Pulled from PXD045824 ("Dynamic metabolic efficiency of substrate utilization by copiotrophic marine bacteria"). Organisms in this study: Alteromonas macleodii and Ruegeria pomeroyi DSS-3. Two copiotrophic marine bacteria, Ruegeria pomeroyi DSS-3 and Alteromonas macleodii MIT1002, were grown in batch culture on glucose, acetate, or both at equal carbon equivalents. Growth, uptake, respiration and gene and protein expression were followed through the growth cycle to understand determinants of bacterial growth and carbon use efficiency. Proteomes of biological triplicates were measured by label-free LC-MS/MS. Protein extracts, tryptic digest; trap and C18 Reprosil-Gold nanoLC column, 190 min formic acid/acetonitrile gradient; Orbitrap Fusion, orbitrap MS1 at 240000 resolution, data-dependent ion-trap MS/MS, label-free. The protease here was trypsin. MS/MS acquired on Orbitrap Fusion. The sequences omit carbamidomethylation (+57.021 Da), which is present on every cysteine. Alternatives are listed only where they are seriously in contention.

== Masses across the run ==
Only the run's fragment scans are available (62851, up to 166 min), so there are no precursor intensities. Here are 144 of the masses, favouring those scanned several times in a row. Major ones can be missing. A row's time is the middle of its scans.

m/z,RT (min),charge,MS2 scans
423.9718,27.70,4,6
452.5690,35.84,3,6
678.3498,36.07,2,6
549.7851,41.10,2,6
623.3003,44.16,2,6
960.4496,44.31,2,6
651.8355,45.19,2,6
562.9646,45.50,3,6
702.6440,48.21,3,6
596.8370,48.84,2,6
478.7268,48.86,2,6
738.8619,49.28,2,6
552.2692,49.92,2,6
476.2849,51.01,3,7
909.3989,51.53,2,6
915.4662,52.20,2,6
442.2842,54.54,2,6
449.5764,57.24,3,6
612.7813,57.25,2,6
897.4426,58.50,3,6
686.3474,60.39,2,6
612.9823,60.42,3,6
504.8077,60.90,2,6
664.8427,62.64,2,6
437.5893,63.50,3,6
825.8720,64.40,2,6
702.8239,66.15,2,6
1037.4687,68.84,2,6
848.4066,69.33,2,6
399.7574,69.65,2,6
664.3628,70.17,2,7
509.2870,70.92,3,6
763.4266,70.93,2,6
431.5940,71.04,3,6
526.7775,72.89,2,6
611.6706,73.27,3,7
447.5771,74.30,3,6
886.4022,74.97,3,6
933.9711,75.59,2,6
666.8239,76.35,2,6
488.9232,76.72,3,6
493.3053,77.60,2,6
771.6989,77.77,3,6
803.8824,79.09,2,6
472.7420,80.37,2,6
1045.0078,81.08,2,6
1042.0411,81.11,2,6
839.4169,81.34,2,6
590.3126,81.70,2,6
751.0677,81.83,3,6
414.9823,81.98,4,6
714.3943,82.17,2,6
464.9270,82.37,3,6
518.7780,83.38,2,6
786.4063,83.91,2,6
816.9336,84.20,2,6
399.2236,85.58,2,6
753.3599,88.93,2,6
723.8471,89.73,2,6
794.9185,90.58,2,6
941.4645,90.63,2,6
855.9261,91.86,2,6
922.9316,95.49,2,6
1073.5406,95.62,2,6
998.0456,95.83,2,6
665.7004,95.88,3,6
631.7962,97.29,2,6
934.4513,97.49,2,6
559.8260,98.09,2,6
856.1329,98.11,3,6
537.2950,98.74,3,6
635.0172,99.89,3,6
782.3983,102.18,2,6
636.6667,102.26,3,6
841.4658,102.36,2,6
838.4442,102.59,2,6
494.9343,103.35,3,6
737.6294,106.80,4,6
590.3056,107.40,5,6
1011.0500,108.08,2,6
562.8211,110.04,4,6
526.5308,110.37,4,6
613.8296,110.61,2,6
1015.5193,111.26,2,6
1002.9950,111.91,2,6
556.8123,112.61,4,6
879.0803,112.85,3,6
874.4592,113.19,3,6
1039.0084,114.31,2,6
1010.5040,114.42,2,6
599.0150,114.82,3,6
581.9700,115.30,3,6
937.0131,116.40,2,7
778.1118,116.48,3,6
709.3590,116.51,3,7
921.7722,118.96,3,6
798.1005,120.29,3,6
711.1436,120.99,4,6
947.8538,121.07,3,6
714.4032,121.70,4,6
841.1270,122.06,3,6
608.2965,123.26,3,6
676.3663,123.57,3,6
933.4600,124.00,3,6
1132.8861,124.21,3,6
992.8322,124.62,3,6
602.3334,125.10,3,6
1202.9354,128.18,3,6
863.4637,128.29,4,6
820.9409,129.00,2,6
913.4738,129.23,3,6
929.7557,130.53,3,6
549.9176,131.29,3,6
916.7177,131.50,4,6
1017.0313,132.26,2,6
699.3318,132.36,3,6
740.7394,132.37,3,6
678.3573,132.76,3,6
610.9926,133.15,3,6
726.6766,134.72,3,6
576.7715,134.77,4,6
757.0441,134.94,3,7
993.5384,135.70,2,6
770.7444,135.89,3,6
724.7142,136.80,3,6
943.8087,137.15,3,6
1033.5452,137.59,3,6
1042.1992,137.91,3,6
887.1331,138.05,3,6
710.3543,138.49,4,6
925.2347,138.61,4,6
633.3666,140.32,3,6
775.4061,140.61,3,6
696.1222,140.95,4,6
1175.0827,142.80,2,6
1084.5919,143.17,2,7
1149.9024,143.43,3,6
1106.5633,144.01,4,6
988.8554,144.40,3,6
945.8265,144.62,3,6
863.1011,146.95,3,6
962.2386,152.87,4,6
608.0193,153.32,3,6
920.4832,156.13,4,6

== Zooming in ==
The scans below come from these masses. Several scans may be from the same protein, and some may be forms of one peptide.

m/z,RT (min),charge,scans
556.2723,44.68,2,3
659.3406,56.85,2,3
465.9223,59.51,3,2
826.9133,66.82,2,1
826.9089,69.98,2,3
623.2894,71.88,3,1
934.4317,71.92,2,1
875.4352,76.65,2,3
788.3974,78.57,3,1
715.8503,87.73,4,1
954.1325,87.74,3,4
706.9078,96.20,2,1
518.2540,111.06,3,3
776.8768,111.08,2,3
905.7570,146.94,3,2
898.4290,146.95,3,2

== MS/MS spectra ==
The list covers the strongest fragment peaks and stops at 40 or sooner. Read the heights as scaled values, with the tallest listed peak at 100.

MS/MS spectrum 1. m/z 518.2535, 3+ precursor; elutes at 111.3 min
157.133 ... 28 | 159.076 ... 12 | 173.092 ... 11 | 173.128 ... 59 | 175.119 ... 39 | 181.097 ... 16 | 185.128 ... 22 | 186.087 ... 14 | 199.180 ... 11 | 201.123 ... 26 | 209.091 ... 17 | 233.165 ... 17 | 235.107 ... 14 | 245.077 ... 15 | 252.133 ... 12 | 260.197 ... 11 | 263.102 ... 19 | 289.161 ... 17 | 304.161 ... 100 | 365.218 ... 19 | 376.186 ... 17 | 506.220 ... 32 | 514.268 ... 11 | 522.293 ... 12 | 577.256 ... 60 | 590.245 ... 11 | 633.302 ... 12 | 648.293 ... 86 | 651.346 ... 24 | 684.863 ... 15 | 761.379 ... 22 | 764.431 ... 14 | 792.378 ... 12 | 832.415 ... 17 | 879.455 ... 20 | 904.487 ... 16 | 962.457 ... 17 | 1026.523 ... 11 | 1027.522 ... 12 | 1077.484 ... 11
Explained peaks:
mz,ion
157.133,int(LA-CO)
159.076,int(AS)
173.128,a2
175.119,y1
185.128,int(LA)
201.123,b2
245.077,int(ED)
304.161,y2
506.220,y4
577.256,y5
590.245,b5-H2O
648.293,y6
761.379,y7
792.378,b7
832.415,y8
Leading candidate: SLEDYLAIAASDER
Probability: 99%

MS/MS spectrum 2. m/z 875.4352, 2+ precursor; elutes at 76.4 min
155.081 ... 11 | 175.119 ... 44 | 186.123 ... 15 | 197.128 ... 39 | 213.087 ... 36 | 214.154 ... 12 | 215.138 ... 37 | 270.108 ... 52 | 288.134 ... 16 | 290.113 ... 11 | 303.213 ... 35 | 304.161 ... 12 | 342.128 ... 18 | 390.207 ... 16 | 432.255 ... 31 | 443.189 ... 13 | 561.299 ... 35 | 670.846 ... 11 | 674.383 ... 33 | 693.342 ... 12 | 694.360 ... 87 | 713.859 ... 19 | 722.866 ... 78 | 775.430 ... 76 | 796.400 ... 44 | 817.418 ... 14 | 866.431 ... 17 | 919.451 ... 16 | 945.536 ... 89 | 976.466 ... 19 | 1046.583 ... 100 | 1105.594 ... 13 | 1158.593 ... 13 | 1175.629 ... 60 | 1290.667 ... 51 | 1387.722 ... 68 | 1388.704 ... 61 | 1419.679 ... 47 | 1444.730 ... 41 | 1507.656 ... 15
Explained peaks:
mz,ion
155.081,int(GP)
197.128,int(LT-H2O)
213.087,int(PD)
215.138,int(LT)
270.108,int(GPD)
288.134,b3-H2O
303.213,y2
342.128,int(PDE)
432.255,y3
561.299,y4
674.383,y5
694.360,y12 2+
713.859,y13-H2O 2+
722.866,y13 2+
775.430,y6
796.400,y14 2+
866.431,p-H2O 2+
945.536,y8
1046.583,y9
1158.593,y10-NH3
1175.629,y10
1290.667,y11
1444.730,y13
Leading candidate: ASFGPDETGLTLEERK
Probability: 99%

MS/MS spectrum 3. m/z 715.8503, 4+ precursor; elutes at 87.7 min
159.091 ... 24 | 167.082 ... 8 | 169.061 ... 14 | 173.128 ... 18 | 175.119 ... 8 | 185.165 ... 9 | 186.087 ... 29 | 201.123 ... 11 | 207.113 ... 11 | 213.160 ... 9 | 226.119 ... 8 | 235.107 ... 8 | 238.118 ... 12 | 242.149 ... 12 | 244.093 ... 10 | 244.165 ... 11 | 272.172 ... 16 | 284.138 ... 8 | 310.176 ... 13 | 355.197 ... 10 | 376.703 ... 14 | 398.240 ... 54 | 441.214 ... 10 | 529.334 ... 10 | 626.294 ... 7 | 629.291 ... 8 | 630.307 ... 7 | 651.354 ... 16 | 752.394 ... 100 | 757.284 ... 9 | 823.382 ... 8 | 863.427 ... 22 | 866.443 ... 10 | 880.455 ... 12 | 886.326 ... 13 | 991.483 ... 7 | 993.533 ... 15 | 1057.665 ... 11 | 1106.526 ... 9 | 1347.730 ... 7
Explained peaks:
mz,ion
159.091,imm. W
169.061,b2-NH3
185.165,int(VL-CO)
186.087,b2
213.160,int(VL)
226.119,int(QP)
242.149,int(LQ)
244.093,int(GGE)
244.165,y2
284.138,int(PW)
355.197,int(PSAV)
376.703,y7 2+
398.240,y4
626.294,int(PWGGEV)
752.394,y7
863.427,y8-NH3
880.455,y8
993.533,y9
1347.730,y13
Leading candidate: GQPWGGEVGSAAANSGSPSAVLQPQEPGPK
Probability: 60%

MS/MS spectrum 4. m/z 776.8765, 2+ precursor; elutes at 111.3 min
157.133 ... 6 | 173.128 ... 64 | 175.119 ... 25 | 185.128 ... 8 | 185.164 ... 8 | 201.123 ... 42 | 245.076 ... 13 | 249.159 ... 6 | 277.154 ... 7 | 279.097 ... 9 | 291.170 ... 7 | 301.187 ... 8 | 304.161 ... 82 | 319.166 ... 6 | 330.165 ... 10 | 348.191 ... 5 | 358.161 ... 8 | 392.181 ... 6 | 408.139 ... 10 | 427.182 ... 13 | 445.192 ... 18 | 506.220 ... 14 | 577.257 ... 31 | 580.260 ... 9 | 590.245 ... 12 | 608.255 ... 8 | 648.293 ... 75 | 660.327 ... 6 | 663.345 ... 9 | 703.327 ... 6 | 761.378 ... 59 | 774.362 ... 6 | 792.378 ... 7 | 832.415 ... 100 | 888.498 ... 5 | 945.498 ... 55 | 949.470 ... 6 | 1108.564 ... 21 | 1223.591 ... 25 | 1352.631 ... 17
The same neutral mass as scan 1, in a different charge state and at about the same time. Shared peaks include scan 1's b7, y1, y2, y4, y5, y6, y7 and y8.
Explained peaks:
mz,ion
157.133,int(LA-CO)
173.128,a2
175.119,y1
185.128,int(LA)
201.123,b2
245.076,int(ED)
249.159,int(YL-CO)
277.154,int(YL)
279.097,int(DY)
304.161,y2
330.165,b3
348.191,int(YLA)
358.161,int(LED)
392.181,int(DYL)
408.139,int(EDY)
427.182,b4-H2O
445.192,b4
506.220,y4
577.257,y5
580.260,a5
590.245,b5-H2O
608.255,b5
648.293,y6
703.327,b6-H2O
761.378,y7
774.362,b7-H2O
792.378,b7
832.415,y8
945.498,y9
1108.564,y10
1223.591,y11
1352.631,y12
Leading candidate: SLEDYLAIAASDER
Probability: 99%

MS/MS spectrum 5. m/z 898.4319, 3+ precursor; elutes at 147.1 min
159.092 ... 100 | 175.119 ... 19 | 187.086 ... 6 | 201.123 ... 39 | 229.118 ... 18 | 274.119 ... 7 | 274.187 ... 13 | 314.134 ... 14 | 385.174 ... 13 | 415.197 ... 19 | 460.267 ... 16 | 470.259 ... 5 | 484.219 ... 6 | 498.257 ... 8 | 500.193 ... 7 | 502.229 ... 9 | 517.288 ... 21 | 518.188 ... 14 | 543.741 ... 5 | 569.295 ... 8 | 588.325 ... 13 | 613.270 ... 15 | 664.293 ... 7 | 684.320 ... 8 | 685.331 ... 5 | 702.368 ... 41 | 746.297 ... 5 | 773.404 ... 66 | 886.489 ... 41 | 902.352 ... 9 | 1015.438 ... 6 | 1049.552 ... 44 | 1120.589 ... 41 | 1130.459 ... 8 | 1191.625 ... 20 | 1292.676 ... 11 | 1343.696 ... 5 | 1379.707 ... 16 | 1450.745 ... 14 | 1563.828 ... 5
Explained peaks:
mz,ion
159.092,imm. W
175.119,y1
201.123,a2
229.118,b2
274.119,int(WS)
274.187,y2
314.134,int(DPT)
385.174,int(PTDA)
415.197,b3
460.267,y3
484.219,b4-H2O
498.257,int(PTDAL)
502.229,b4
517.288,y4
518.188,int(WSED)
569.295,int(PTDALA)
588.325,y5
702.368,y6
746.297,b6
773.404,y7
886.489,y8
1049.552,y9
1120.589,y10
1130.459,b10
1191.625,y11
1292.676,y12
1379.707,y13
1450.745,y14
1563.828,y15
Leading candidate: DIWSEDPTDALASTAAYLANAGWVR
Probability: 99%

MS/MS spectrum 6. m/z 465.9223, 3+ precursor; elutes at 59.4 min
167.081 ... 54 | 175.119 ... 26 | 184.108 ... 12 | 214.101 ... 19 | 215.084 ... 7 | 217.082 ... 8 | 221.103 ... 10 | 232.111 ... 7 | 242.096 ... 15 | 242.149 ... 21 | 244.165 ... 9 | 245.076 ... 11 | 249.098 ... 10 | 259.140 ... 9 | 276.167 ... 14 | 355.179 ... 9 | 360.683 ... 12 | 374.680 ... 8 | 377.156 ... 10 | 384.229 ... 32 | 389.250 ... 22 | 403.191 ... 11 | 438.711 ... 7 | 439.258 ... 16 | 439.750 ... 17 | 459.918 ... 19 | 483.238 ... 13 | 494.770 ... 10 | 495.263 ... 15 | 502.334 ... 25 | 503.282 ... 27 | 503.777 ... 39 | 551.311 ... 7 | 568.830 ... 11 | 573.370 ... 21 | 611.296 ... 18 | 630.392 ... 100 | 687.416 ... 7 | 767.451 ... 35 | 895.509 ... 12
Explained peaks:
mz,ion
175.119,y1
232.111,a2
242.096,b2-H2O
242.149,int(LQ)
259.140,y2-NH3
276.167,y2
355.179,b3-H2O
374.680,b6-H2O 2+
384.229,y7 2+
389.250,y3
403.191,b7-H2O 2+
438.711,b8-H2O 2+
439.258,y8-H2O 2+
439.750,y8-NH3 2+
459.918,p-H2O 3+
483.238,b4-H2O
502.334,y4
503.282,y9-H2O 2+
503.777,y9-NH3 2+
568.830,y10 2+
573.370,y5
611.296,b5-H2O
630.392,y6
767.451,y7
895.509,y8
Leading candidate: QMLQQHGALLTR
Probability: 99%

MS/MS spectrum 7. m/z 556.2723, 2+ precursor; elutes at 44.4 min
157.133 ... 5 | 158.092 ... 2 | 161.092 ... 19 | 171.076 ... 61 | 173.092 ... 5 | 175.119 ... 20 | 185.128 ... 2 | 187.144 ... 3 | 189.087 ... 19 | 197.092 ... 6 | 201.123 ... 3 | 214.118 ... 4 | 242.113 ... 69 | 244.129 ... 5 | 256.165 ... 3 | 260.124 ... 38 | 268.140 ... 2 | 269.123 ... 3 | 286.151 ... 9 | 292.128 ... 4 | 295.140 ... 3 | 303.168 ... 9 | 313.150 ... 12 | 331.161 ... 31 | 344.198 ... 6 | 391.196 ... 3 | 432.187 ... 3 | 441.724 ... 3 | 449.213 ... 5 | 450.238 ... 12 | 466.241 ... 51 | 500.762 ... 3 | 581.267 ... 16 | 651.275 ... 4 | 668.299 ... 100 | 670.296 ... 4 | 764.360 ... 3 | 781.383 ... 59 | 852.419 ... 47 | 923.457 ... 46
Explained peaks:
mz,ion
157.133,int(AI-CO)
158.092,y1-NH3
161.092,a2
171.076,b2-H2O
173.092,int(TA)
175.119,y1
185.128,int(AI)
189.087,b2
201.123,int(IS)
242.113,b3-H2O
244.129,int(TAA)
256.165,int(AAI)
260.124,b3
286.151,y2-NH3
292.128,int(YQ)
303.168,a4
313.150,b4-H2O
331.161,b4
391.196,y6 2+
449.213,y3-NH3
466.241,y3
581.267,y4
651.275,y5-NH3
668.299,y5
764.360,y6-NH3
781.383,y6
852.419,y7
923.457,y8
Leading candidate: STAAISDYQR
Probability: 99%

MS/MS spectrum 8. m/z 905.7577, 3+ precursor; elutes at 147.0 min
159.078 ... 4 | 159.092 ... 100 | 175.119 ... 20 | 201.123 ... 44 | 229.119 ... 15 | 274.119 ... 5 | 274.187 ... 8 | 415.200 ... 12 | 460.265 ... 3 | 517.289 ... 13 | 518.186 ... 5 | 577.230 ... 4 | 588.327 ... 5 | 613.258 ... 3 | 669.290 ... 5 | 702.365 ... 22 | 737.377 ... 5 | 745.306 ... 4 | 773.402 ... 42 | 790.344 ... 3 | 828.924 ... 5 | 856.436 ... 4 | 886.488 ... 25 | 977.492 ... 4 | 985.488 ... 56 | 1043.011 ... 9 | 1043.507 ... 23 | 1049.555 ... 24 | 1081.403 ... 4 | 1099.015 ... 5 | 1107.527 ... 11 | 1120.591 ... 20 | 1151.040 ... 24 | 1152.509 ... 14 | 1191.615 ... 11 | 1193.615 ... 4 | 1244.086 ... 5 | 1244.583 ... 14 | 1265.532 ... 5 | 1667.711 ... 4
Against scan 5, the neutral mass is about 21.98 Da heavier. Recurring here: scan 5's y4, y5, y6, y7, y8, y9, y10 and y11.
Explained peaks:
mz,ion
159.092,imm. W
175.119,y1
201.123,a2
229.119,b2
274.119,int(WS)
274.187,y2
415.200,b3
460.265,y3
517.289,y4
518.186,int(WSED)
588.327,y5
613.258,b5-H2O
702.365,y6
773.402,y7
886.488,y8
985.488,y19 2+
1043.011,y20 2+
1049.555,y9
1081.403,b9
1099.015,y21-NH3 2+
1107.527,y21 2+
1120.591,y10
1151.040,y22 2+
1191.615,y11
1244.086,y23 2+
1244.583,y23 2+ iso1
1265.532,b11
Leading candidate: DIWSEDPTDALASTAAYLANAGWVR with a sodium ion in place of a proton (+21.982 Da) (unlocalised)
Probability: 90%

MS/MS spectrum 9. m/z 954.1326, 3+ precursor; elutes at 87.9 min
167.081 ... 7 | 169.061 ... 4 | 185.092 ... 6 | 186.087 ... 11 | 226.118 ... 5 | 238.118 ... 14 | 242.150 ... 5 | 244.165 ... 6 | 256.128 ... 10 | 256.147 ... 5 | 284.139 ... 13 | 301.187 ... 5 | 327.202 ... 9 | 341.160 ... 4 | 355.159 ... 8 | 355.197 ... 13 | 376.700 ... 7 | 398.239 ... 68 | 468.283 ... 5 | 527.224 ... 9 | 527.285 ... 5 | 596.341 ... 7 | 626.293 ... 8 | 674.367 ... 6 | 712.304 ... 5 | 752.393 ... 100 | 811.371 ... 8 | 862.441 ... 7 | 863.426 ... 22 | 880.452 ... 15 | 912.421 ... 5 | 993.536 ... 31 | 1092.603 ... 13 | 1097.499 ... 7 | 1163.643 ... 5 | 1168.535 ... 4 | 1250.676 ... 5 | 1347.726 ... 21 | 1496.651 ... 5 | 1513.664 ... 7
Explained peaks:
mz,ion
167.081,int(SP-H2O)
169.061,b2-NH3
185.092,int(SP)
186.087,b2
226.118,int(QP)
238.118,int(PSA-H2O)
242.150,int(LQ)
244.165,y2
256.128,int(PSA)
284.139,int(PW)
301.187,y3
341.160,int(PWG)
355.159,int(PQE)
355.197,int(PSAV)
376.700,y7 2+
398.239,y4
468.283,int(PSAVL)
527.224,int(PWGGE)
527.285,y5
596.341,int(PSAVLQ)
626.293,int(PWGGEV)
674.367,y13 2+
712.304,b7
752.393,y7
811.371,b8
862.441,y8-H2O
863.426,y8-NH3
880.452,y8
993.536,y9
1092.603,y10
1097.499,b12
1163.643,y11
1168.535,b13
1250.676,y12
1347.726,y13
1496.651,b17-NH3
1513.664,b17
Leading candidate: GQPWGGEVGSAAANSGSPSAVLQPQEPGPK
Probability: 99%

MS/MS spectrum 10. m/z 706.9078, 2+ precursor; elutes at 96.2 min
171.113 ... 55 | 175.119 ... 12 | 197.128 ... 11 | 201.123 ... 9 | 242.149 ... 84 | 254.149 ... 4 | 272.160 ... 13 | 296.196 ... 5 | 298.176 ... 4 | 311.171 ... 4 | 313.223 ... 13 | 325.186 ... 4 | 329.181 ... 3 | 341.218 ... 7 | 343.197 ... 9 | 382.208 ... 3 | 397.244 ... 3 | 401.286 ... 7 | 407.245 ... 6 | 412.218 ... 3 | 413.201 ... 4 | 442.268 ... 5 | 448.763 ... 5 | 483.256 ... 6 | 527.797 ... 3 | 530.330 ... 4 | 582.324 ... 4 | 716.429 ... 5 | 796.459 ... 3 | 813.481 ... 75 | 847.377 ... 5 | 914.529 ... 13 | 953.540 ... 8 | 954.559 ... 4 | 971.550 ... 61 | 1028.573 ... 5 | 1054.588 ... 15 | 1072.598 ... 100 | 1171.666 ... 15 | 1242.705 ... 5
Explained peaks:
mz,ion
171.113,b2
175.119,y1
201.123,int(VT)
242.149,b3
254.149,int(AVT-H2O)
272.160,int(AVT)
313.223,a4
329.181,int(AVTG)
341.218,b4
401.286,y3
407.245,y7 2+
413.201,int(PSVE)
442.268,b5
448.763,y8-H2O 2+
527.797,y10-H2O 2+
530.330,y4
582.324,b7-H2O
716.429,y6
796.459,y7-NH3
813.481,y7
914.529,y8
953.540,y9-H2O
971.550,y9
1054.588,y10-H2O
1072.598,y10
1171.666,y11
1242.705,y12
Leading candidate: GLAVTGTPSVELLR
Probability: 99%

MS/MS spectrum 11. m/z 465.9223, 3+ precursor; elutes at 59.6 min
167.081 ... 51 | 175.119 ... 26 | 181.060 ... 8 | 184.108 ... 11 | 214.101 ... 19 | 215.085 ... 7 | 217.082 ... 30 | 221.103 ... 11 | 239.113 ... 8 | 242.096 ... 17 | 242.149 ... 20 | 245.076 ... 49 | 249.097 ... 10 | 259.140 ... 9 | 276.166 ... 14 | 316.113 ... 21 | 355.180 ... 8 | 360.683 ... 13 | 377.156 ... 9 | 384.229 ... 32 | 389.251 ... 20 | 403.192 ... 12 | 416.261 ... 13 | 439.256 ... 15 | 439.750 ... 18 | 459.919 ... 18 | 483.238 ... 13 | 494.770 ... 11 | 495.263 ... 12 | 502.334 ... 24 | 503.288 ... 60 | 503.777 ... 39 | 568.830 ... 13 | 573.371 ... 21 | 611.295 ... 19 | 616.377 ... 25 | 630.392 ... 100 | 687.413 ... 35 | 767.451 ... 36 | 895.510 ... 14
The same precursor as scan 6 and at about the same time. Recurring here: that scan's y3, y4, y5, y6, y7, y7 2+, y8 and y10 2+.
Explained peaks:
mz,ion
175.119,y1
242.096,b2-H2O
242.149,int(LQ)
259.140,y2-NH3
276.166,y2
355.180,b3-H2O
384.229,y7 2+
389.251,y3
403.192,b7-H2O 2+
439.256,y8-H2O 2+
439.750,y8-NH3 2+
459.919,p-H2O 3+
483.238,b4-H2O
502.334,y4
503.288,y9-H2O 2+
503.777,y9-NH3 2+
568.830,y10 2+
573.371,y5
611.295,b5-H2O
630.392,y6
767.451,y7
895.510,y8
Leading candidate: QMLQQHGALLTR
Probability: 99%
Probable second peptide in the scan: DEALSGLAR [z=2] - b2 245.076, b3 316.113, y4 416.261, y6 616.377, y7 687.413

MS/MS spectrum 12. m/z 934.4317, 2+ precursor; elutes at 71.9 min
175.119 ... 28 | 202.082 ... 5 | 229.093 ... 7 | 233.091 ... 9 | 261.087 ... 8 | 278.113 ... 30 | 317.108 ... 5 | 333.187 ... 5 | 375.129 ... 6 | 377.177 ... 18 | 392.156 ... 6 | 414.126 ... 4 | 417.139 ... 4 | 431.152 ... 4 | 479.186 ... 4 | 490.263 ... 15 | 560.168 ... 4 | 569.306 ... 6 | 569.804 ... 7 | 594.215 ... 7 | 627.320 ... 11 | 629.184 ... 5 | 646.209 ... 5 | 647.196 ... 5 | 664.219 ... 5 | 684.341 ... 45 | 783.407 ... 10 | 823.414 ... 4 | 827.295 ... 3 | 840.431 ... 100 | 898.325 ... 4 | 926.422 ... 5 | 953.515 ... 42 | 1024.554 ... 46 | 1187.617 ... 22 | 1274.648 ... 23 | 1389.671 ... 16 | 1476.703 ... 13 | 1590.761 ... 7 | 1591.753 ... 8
Explained peaks:
mz,ion
175.119,y1
202.082,int(NS)
229.093,int(NN)
261.087,b2-NH3
278.113,b2
317.108,int(NSD)
375.129,b3-NH3
377.177,y3
392.156,b3
431.152,int(NNSD)
479.186,b4
490.263,y4
594.215,b5
627.320,y5
664.219,b6-NH3
684.341,y6
783.407,y7
840.431,y8
898.325,b8-NH3
953.515,y9
1024.554,y10
1187.617,y11
1274.648,y12
1389.671,y13
1476.703,y14
1590.761,y15
1591.753,y15 iso1
Leading candidate: YNNSDSYAIGVGHLSDR
Probability: 99%

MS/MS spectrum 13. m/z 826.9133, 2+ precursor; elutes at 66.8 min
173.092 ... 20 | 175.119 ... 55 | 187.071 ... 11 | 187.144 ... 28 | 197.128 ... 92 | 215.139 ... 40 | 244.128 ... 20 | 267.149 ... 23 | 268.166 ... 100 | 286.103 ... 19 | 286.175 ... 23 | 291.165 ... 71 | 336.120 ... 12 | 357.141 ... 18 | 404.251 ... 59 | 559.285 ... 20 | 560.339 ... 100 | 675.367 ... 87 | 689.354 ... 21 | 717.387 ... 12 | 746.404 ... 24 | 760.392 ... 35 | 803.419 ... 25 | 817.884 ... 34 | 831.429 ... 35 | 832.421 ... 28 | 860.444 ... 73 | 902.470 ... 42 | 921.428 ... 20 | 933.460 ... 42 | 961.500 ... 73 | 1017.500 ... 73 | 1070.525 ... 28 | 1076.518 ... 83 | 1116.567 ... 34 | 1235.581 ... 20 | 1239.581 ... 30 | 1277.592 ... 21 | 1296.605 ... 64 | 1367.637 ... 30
Explained peaks:
mz,ion
173.092,int(TA)
187.144,a2
197.128,b2-H2O
215.139,b2
244.128,int(TAA)
268.166,b3-H2O
286.175,b3
291.165,y3
336.120,int(GYD)
404.251,y4
559.285,b6-H2O
560.339,y6
675.367,y7
746.404,y8
803.419,y9
860.444,y10
961.500,y11
1076.518,y12
1239.581,y13
1296.605,y14
1367.637,y15
Leading candidate: LTAAGYDTGGADGVIGSK
Probability: 99%
Probable second peptide in the scan: ADSTCVDAAAATAAAER [z=2] - y1 175.119, b2 187.071, y7 689.354, y8 760.392, y9 831.429, y10 902.470, y11 1017.500, y12 1116.567

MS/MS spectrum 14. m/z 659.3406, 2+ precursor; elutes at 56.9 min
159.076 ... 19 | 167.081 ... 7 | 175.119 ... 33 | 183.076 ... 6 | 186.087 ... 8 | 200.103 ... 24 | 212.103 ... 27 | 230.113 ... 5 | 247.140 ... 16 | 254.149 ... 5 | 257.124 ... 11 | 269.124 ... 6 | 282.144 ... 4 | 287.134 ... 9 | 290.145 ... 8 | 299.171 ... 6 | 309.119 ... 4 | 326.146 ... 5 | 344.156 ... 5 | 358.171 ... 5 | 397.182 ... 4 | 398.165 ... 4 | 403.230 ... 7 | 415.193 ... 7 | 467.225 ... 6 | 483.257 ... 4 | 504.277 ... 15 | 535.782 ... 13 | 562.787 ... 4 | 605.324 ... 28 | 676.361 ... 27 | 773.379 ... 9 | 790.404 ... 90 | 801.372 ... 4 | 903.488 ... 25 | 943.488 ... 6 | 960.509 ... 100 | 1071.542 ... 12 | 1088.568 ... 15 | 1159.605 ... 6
Explained peaks:
mz,ion
159.076,b2
175.119,y1
186.087,int(QG)
200.103,int(AQ)
212.103,b3-H2O
230.113,b3
257.124,int(AQG)
269.124,int(SAQ-H2O)
287.134,int(SAQ)
290.145,y2
299.171,int(QGI)
344.156,int(SAQG)
358.171,b4
397.182,b5-H2O
398.165,b5-NH3
403.230,y3
415.193,b5
504.277,y4
535.782,y10-H2O 2+
605.324,y5
676.361,y6
773.379,y7-NH3
790.404,y7
903.488,y8
943.488,y9-NH3
960.509,y9
1071.542,y10-NH3
1088.568,y10
1159.605,y11
Leading candidate: ASAQGINATTLDR
Probability: 99%

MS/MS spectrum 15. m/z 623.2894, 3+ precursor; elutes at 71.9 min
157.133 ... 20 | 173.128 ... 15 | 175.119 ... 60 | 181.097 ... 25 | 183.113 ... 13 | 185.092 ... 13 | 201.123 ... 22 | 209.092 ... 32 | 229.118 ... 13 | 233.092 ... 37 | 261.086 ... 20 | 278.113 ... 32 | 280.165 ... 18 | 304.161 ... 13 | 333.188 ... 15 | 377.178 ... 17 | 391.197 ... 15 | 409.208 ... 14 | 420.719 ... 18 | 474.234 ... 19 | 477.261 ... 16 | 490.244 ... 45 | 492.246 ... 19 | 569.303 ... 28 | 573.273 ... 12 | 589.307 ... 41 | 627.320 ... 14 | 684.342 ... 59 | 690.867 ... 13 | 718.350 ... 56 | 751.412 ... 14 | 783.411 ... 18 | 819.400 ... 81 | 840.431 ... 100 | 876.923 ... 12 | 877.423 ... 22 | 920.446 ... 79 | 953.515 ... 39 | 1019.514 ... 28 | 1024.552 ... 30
Same neutral mass as scan 12, in a different charge state and at about the same time. The peaks in common include that scan's y1, y3, y5, y6, y7, y8, y9 and y10.
Explained peaks:
mz,ion
175.119,y1
261.086,b2-NH3
278.113,b2
377.178,y3
420.719,y8 2+
477.261,y9 2+
627.320,y5
684.342,y6
783.411,y7
840.431,y8
953.515,y9
1024.552,y10
Leading candidate: YNNSDSYAIGVGHLSDR
Probability: 99%

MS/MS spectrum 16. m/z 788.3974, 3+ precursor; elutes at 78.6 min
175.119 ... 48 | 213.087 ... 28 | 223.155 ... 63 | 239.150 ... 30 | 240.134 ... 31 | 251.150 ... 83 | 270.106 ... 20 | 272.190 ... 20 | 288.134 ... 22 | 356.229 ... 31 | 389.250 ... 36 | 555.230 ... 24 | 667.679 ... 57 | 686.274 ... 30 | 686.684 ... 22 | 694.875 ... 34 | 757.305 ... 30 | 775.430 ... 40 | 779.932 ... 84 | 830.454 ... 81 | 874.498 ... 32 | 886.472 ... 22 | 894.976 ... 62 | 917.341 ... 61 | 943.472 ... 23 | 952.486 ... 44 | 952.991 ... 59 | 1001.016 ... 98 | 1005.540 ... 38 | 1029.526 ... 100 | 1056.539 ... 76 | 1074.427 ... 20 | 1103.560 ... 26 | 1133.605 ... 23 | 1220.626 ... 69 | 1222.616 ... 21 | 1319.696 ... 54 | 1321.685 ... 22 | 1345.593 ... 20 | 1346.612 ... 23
Explained peaks:
mz,ion
175.119,y1
270.106,int(GPD)
288.134,b3-H2O
686.274,b7-H2O
686.684,y18 3+
694.875,y11 2+
779.932,y13 2+
830.454,y14 2+
894.976,y15 2+
952.486,y16 2+
952.991,y16 2+ iso1
1001.016,y17 2+
1029.526,y18 2+
Leading candidate: ASFGPDETGLTLEERKELQSR
Probability: 90%
Probable second peptide in the scan: KQVSQMVTVADLTR [z=2] - b3 356.229, y3 389.250, y7 775.430, y8 874.498, y9 1005.540, y10 1133.605, y11 1220.626, y12 1319.696

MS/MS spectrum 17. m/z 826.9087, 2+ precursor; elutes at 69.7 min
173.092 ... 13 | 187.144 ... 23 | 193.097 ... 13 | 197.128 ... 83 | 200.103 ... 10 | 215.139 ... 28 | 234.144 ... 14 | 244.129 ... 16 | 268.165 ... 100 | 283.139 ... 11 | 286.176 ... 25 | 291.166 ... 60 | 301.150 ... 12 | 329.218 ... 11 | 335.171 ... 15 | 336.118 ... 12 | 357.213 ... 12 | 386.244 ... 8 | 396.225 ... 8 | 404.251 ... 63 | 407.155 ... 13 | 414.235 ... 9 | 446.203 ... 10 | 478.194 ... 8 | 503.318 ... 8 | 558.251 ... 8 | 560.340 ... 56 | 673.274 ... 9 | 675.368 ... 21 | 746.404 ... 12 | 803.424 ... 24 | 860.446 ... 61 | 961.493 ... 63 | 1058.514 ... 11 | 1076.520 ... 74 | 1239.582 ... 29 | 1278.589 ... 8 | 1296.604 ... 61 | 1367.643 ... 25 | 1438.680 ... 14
Same precursor as scan 13, but 3 min later. The peaks in common include that scan's y8, y9, y10, y11, y12, y13, y14 and y15.
Explained peaks:
mz,ion
173.092,int(TA)
187.144,a2
197.128,b2-H2O
200.103,int(AAG)
215.139,b2
234.144,y2
244.129,int(TAA)
268.165,b3-H2O
286.176,b3
291.166,y3
301.150,int(TAAG)
329.218,a4
336.118,int(GYD)
357.213,b4
386.244,y4-H2O
396.225,b5-H2O
404.251,y4
407.155,int(AGYD)
414.235,b5
503.318,y5
560.340,y6
675.368,y7
746.404,y8
803.424,y9
860.446,y10
961.493,y11
1058.514,y12-H2O
1076.520,y12
1239.582,y13
1278.589,y14-H2O
1296.604,y14
1367.643,y15
1438.680,y16
Leading candidate: LTAAGYDTGGADGVIGSK
Probability: 99%

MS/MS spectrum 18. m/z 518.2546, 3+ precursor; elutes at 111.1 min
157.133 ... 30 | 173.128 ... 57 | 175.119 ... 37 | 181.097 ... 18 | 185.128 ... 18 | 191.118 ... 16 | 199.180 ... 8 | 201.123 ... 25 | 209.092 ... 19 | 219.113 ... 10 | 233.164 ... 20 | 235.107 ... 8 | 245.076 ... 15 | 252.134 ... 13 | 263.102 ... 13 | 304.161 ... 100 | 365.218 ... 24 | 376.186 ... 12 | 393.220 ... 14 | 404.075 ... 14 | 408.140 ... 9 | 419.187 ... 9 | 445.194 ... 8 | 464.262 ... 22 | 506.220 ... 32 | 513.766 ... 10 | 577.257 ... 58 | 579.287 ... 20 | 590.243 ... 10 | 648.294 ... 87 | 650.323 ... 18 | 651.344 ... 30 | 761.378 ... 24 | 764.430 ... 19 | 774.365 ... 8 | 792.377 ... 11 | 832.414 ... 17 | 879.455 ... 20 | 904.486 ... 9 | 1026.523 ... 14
The same precursor as scan 1 and at about the same time. Shared peaks include scan 1's b7, y1, y2, y4, y5, y6, y7 and y8.
Explained peaks:
mz,ion
157.133,int(LA-CO)
173.128,a2
175.119,y1
185.128,int(LA)
201.123,b2
245.076,int(ED)
304.161,y2
408.140,int(EDY)
419.187,y3
445.194,b4
506.220,y4
577.257,y5
590.243,b5-H2O
648.294,y6
761.378,y7
774.365,b7-H2O
792.377,b7
832.414,y8
Leading candidate: SLEDYLAIAASDER
Probability: 99%

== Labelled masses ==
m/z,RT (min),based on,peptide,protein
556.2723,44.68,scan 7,STAAISDYQR,"Peptidoglycan-binding protein, putative (Q5LME6)"
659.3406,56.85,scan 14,ASAQGINATTLDR,"Peptidoglycan-binding protein, putative (Q5LME6)"
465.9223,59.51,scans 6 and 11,QMLQQHGALLTR,"Peptidoglycan-binding protein, putative (Q5LME6)"
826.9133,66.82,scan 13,LTAAGYDTGGADGVIGSK,"Peptidoglycan-binding protein, putative (Q5LME6)"
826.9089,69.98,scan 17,LTAAGYDTGGADGVIGSK,"Peptidoglycan-binding protein, putative (Q5LME6)"
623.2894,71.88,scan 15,YNNSDSYAIGVGHLSDR,"Peptidoglycan-binding protein, putative (Q5LME6)"
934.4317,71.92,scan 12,YNNSDSYAIGVGHLSDR,"Peptidoglycan-binding protein, putative (Q5LME6)"
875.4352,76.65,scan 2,ASFGPDETGLTLEERK,"Peptidoglycan-binding protein, putative (Q5LME6)"
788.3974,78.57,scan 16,ASFGPDETGLTLEERKELQSR,"Peptidoglycan-binding protein, putative (Q5LME6)"
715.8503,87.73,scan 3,GQPWGGEVGSAAANSGSPSAVLQPQEPGPK (uncertain),"Peptidoglycan-binding protein, putative (Q5LME6), if the peptide is right"
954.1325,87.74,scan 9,GQPWGGEVGSAAANSGSPSAVLQPQEPGPK,"Peptidoglycan-binding protein, putative (Q5LME6)"
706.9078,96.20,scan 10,GLAVTGTPSVELLR,"Peptidoglycan-binding protein, putative (Q5LME6)"
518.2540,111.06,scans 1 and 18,SLEDYLAIAASDER,"Peptidoglycan-binding protein, putative (Q5LME6)"
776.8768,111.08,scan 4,SLEDYLAIAASDER,"Peptidoglycan-binding protein, putative (Q5LME6)"
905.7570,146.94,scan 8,DIWSEDPTDALASTAAYLANAGWVR with a sodium ion in place of a proton (+21.982 Da); the site is not settled,"Peptidoglycan-binding protein, putative (Q5LME6)"
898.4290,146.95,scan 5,DIWSEDPTDALASTAAYLANAGWVR,"Peptidoglycan-binding protein, putative (Q5LME6)"

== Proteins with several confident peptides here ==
- Scans 1, 2, 4, 5, 6, 7, 8, 9, 10, 11, 12, 13, 14, 15, 16, 17 and 18: 11 peptides of Peptidoglycan-binding protein, putative (SPO3617, Q5LME6). These scans cover residues 57-69, 93-106, 112-123, 224-278, 291-307, 316-364 and 367-380 of its 385 residues. Scan 3 may belong here too.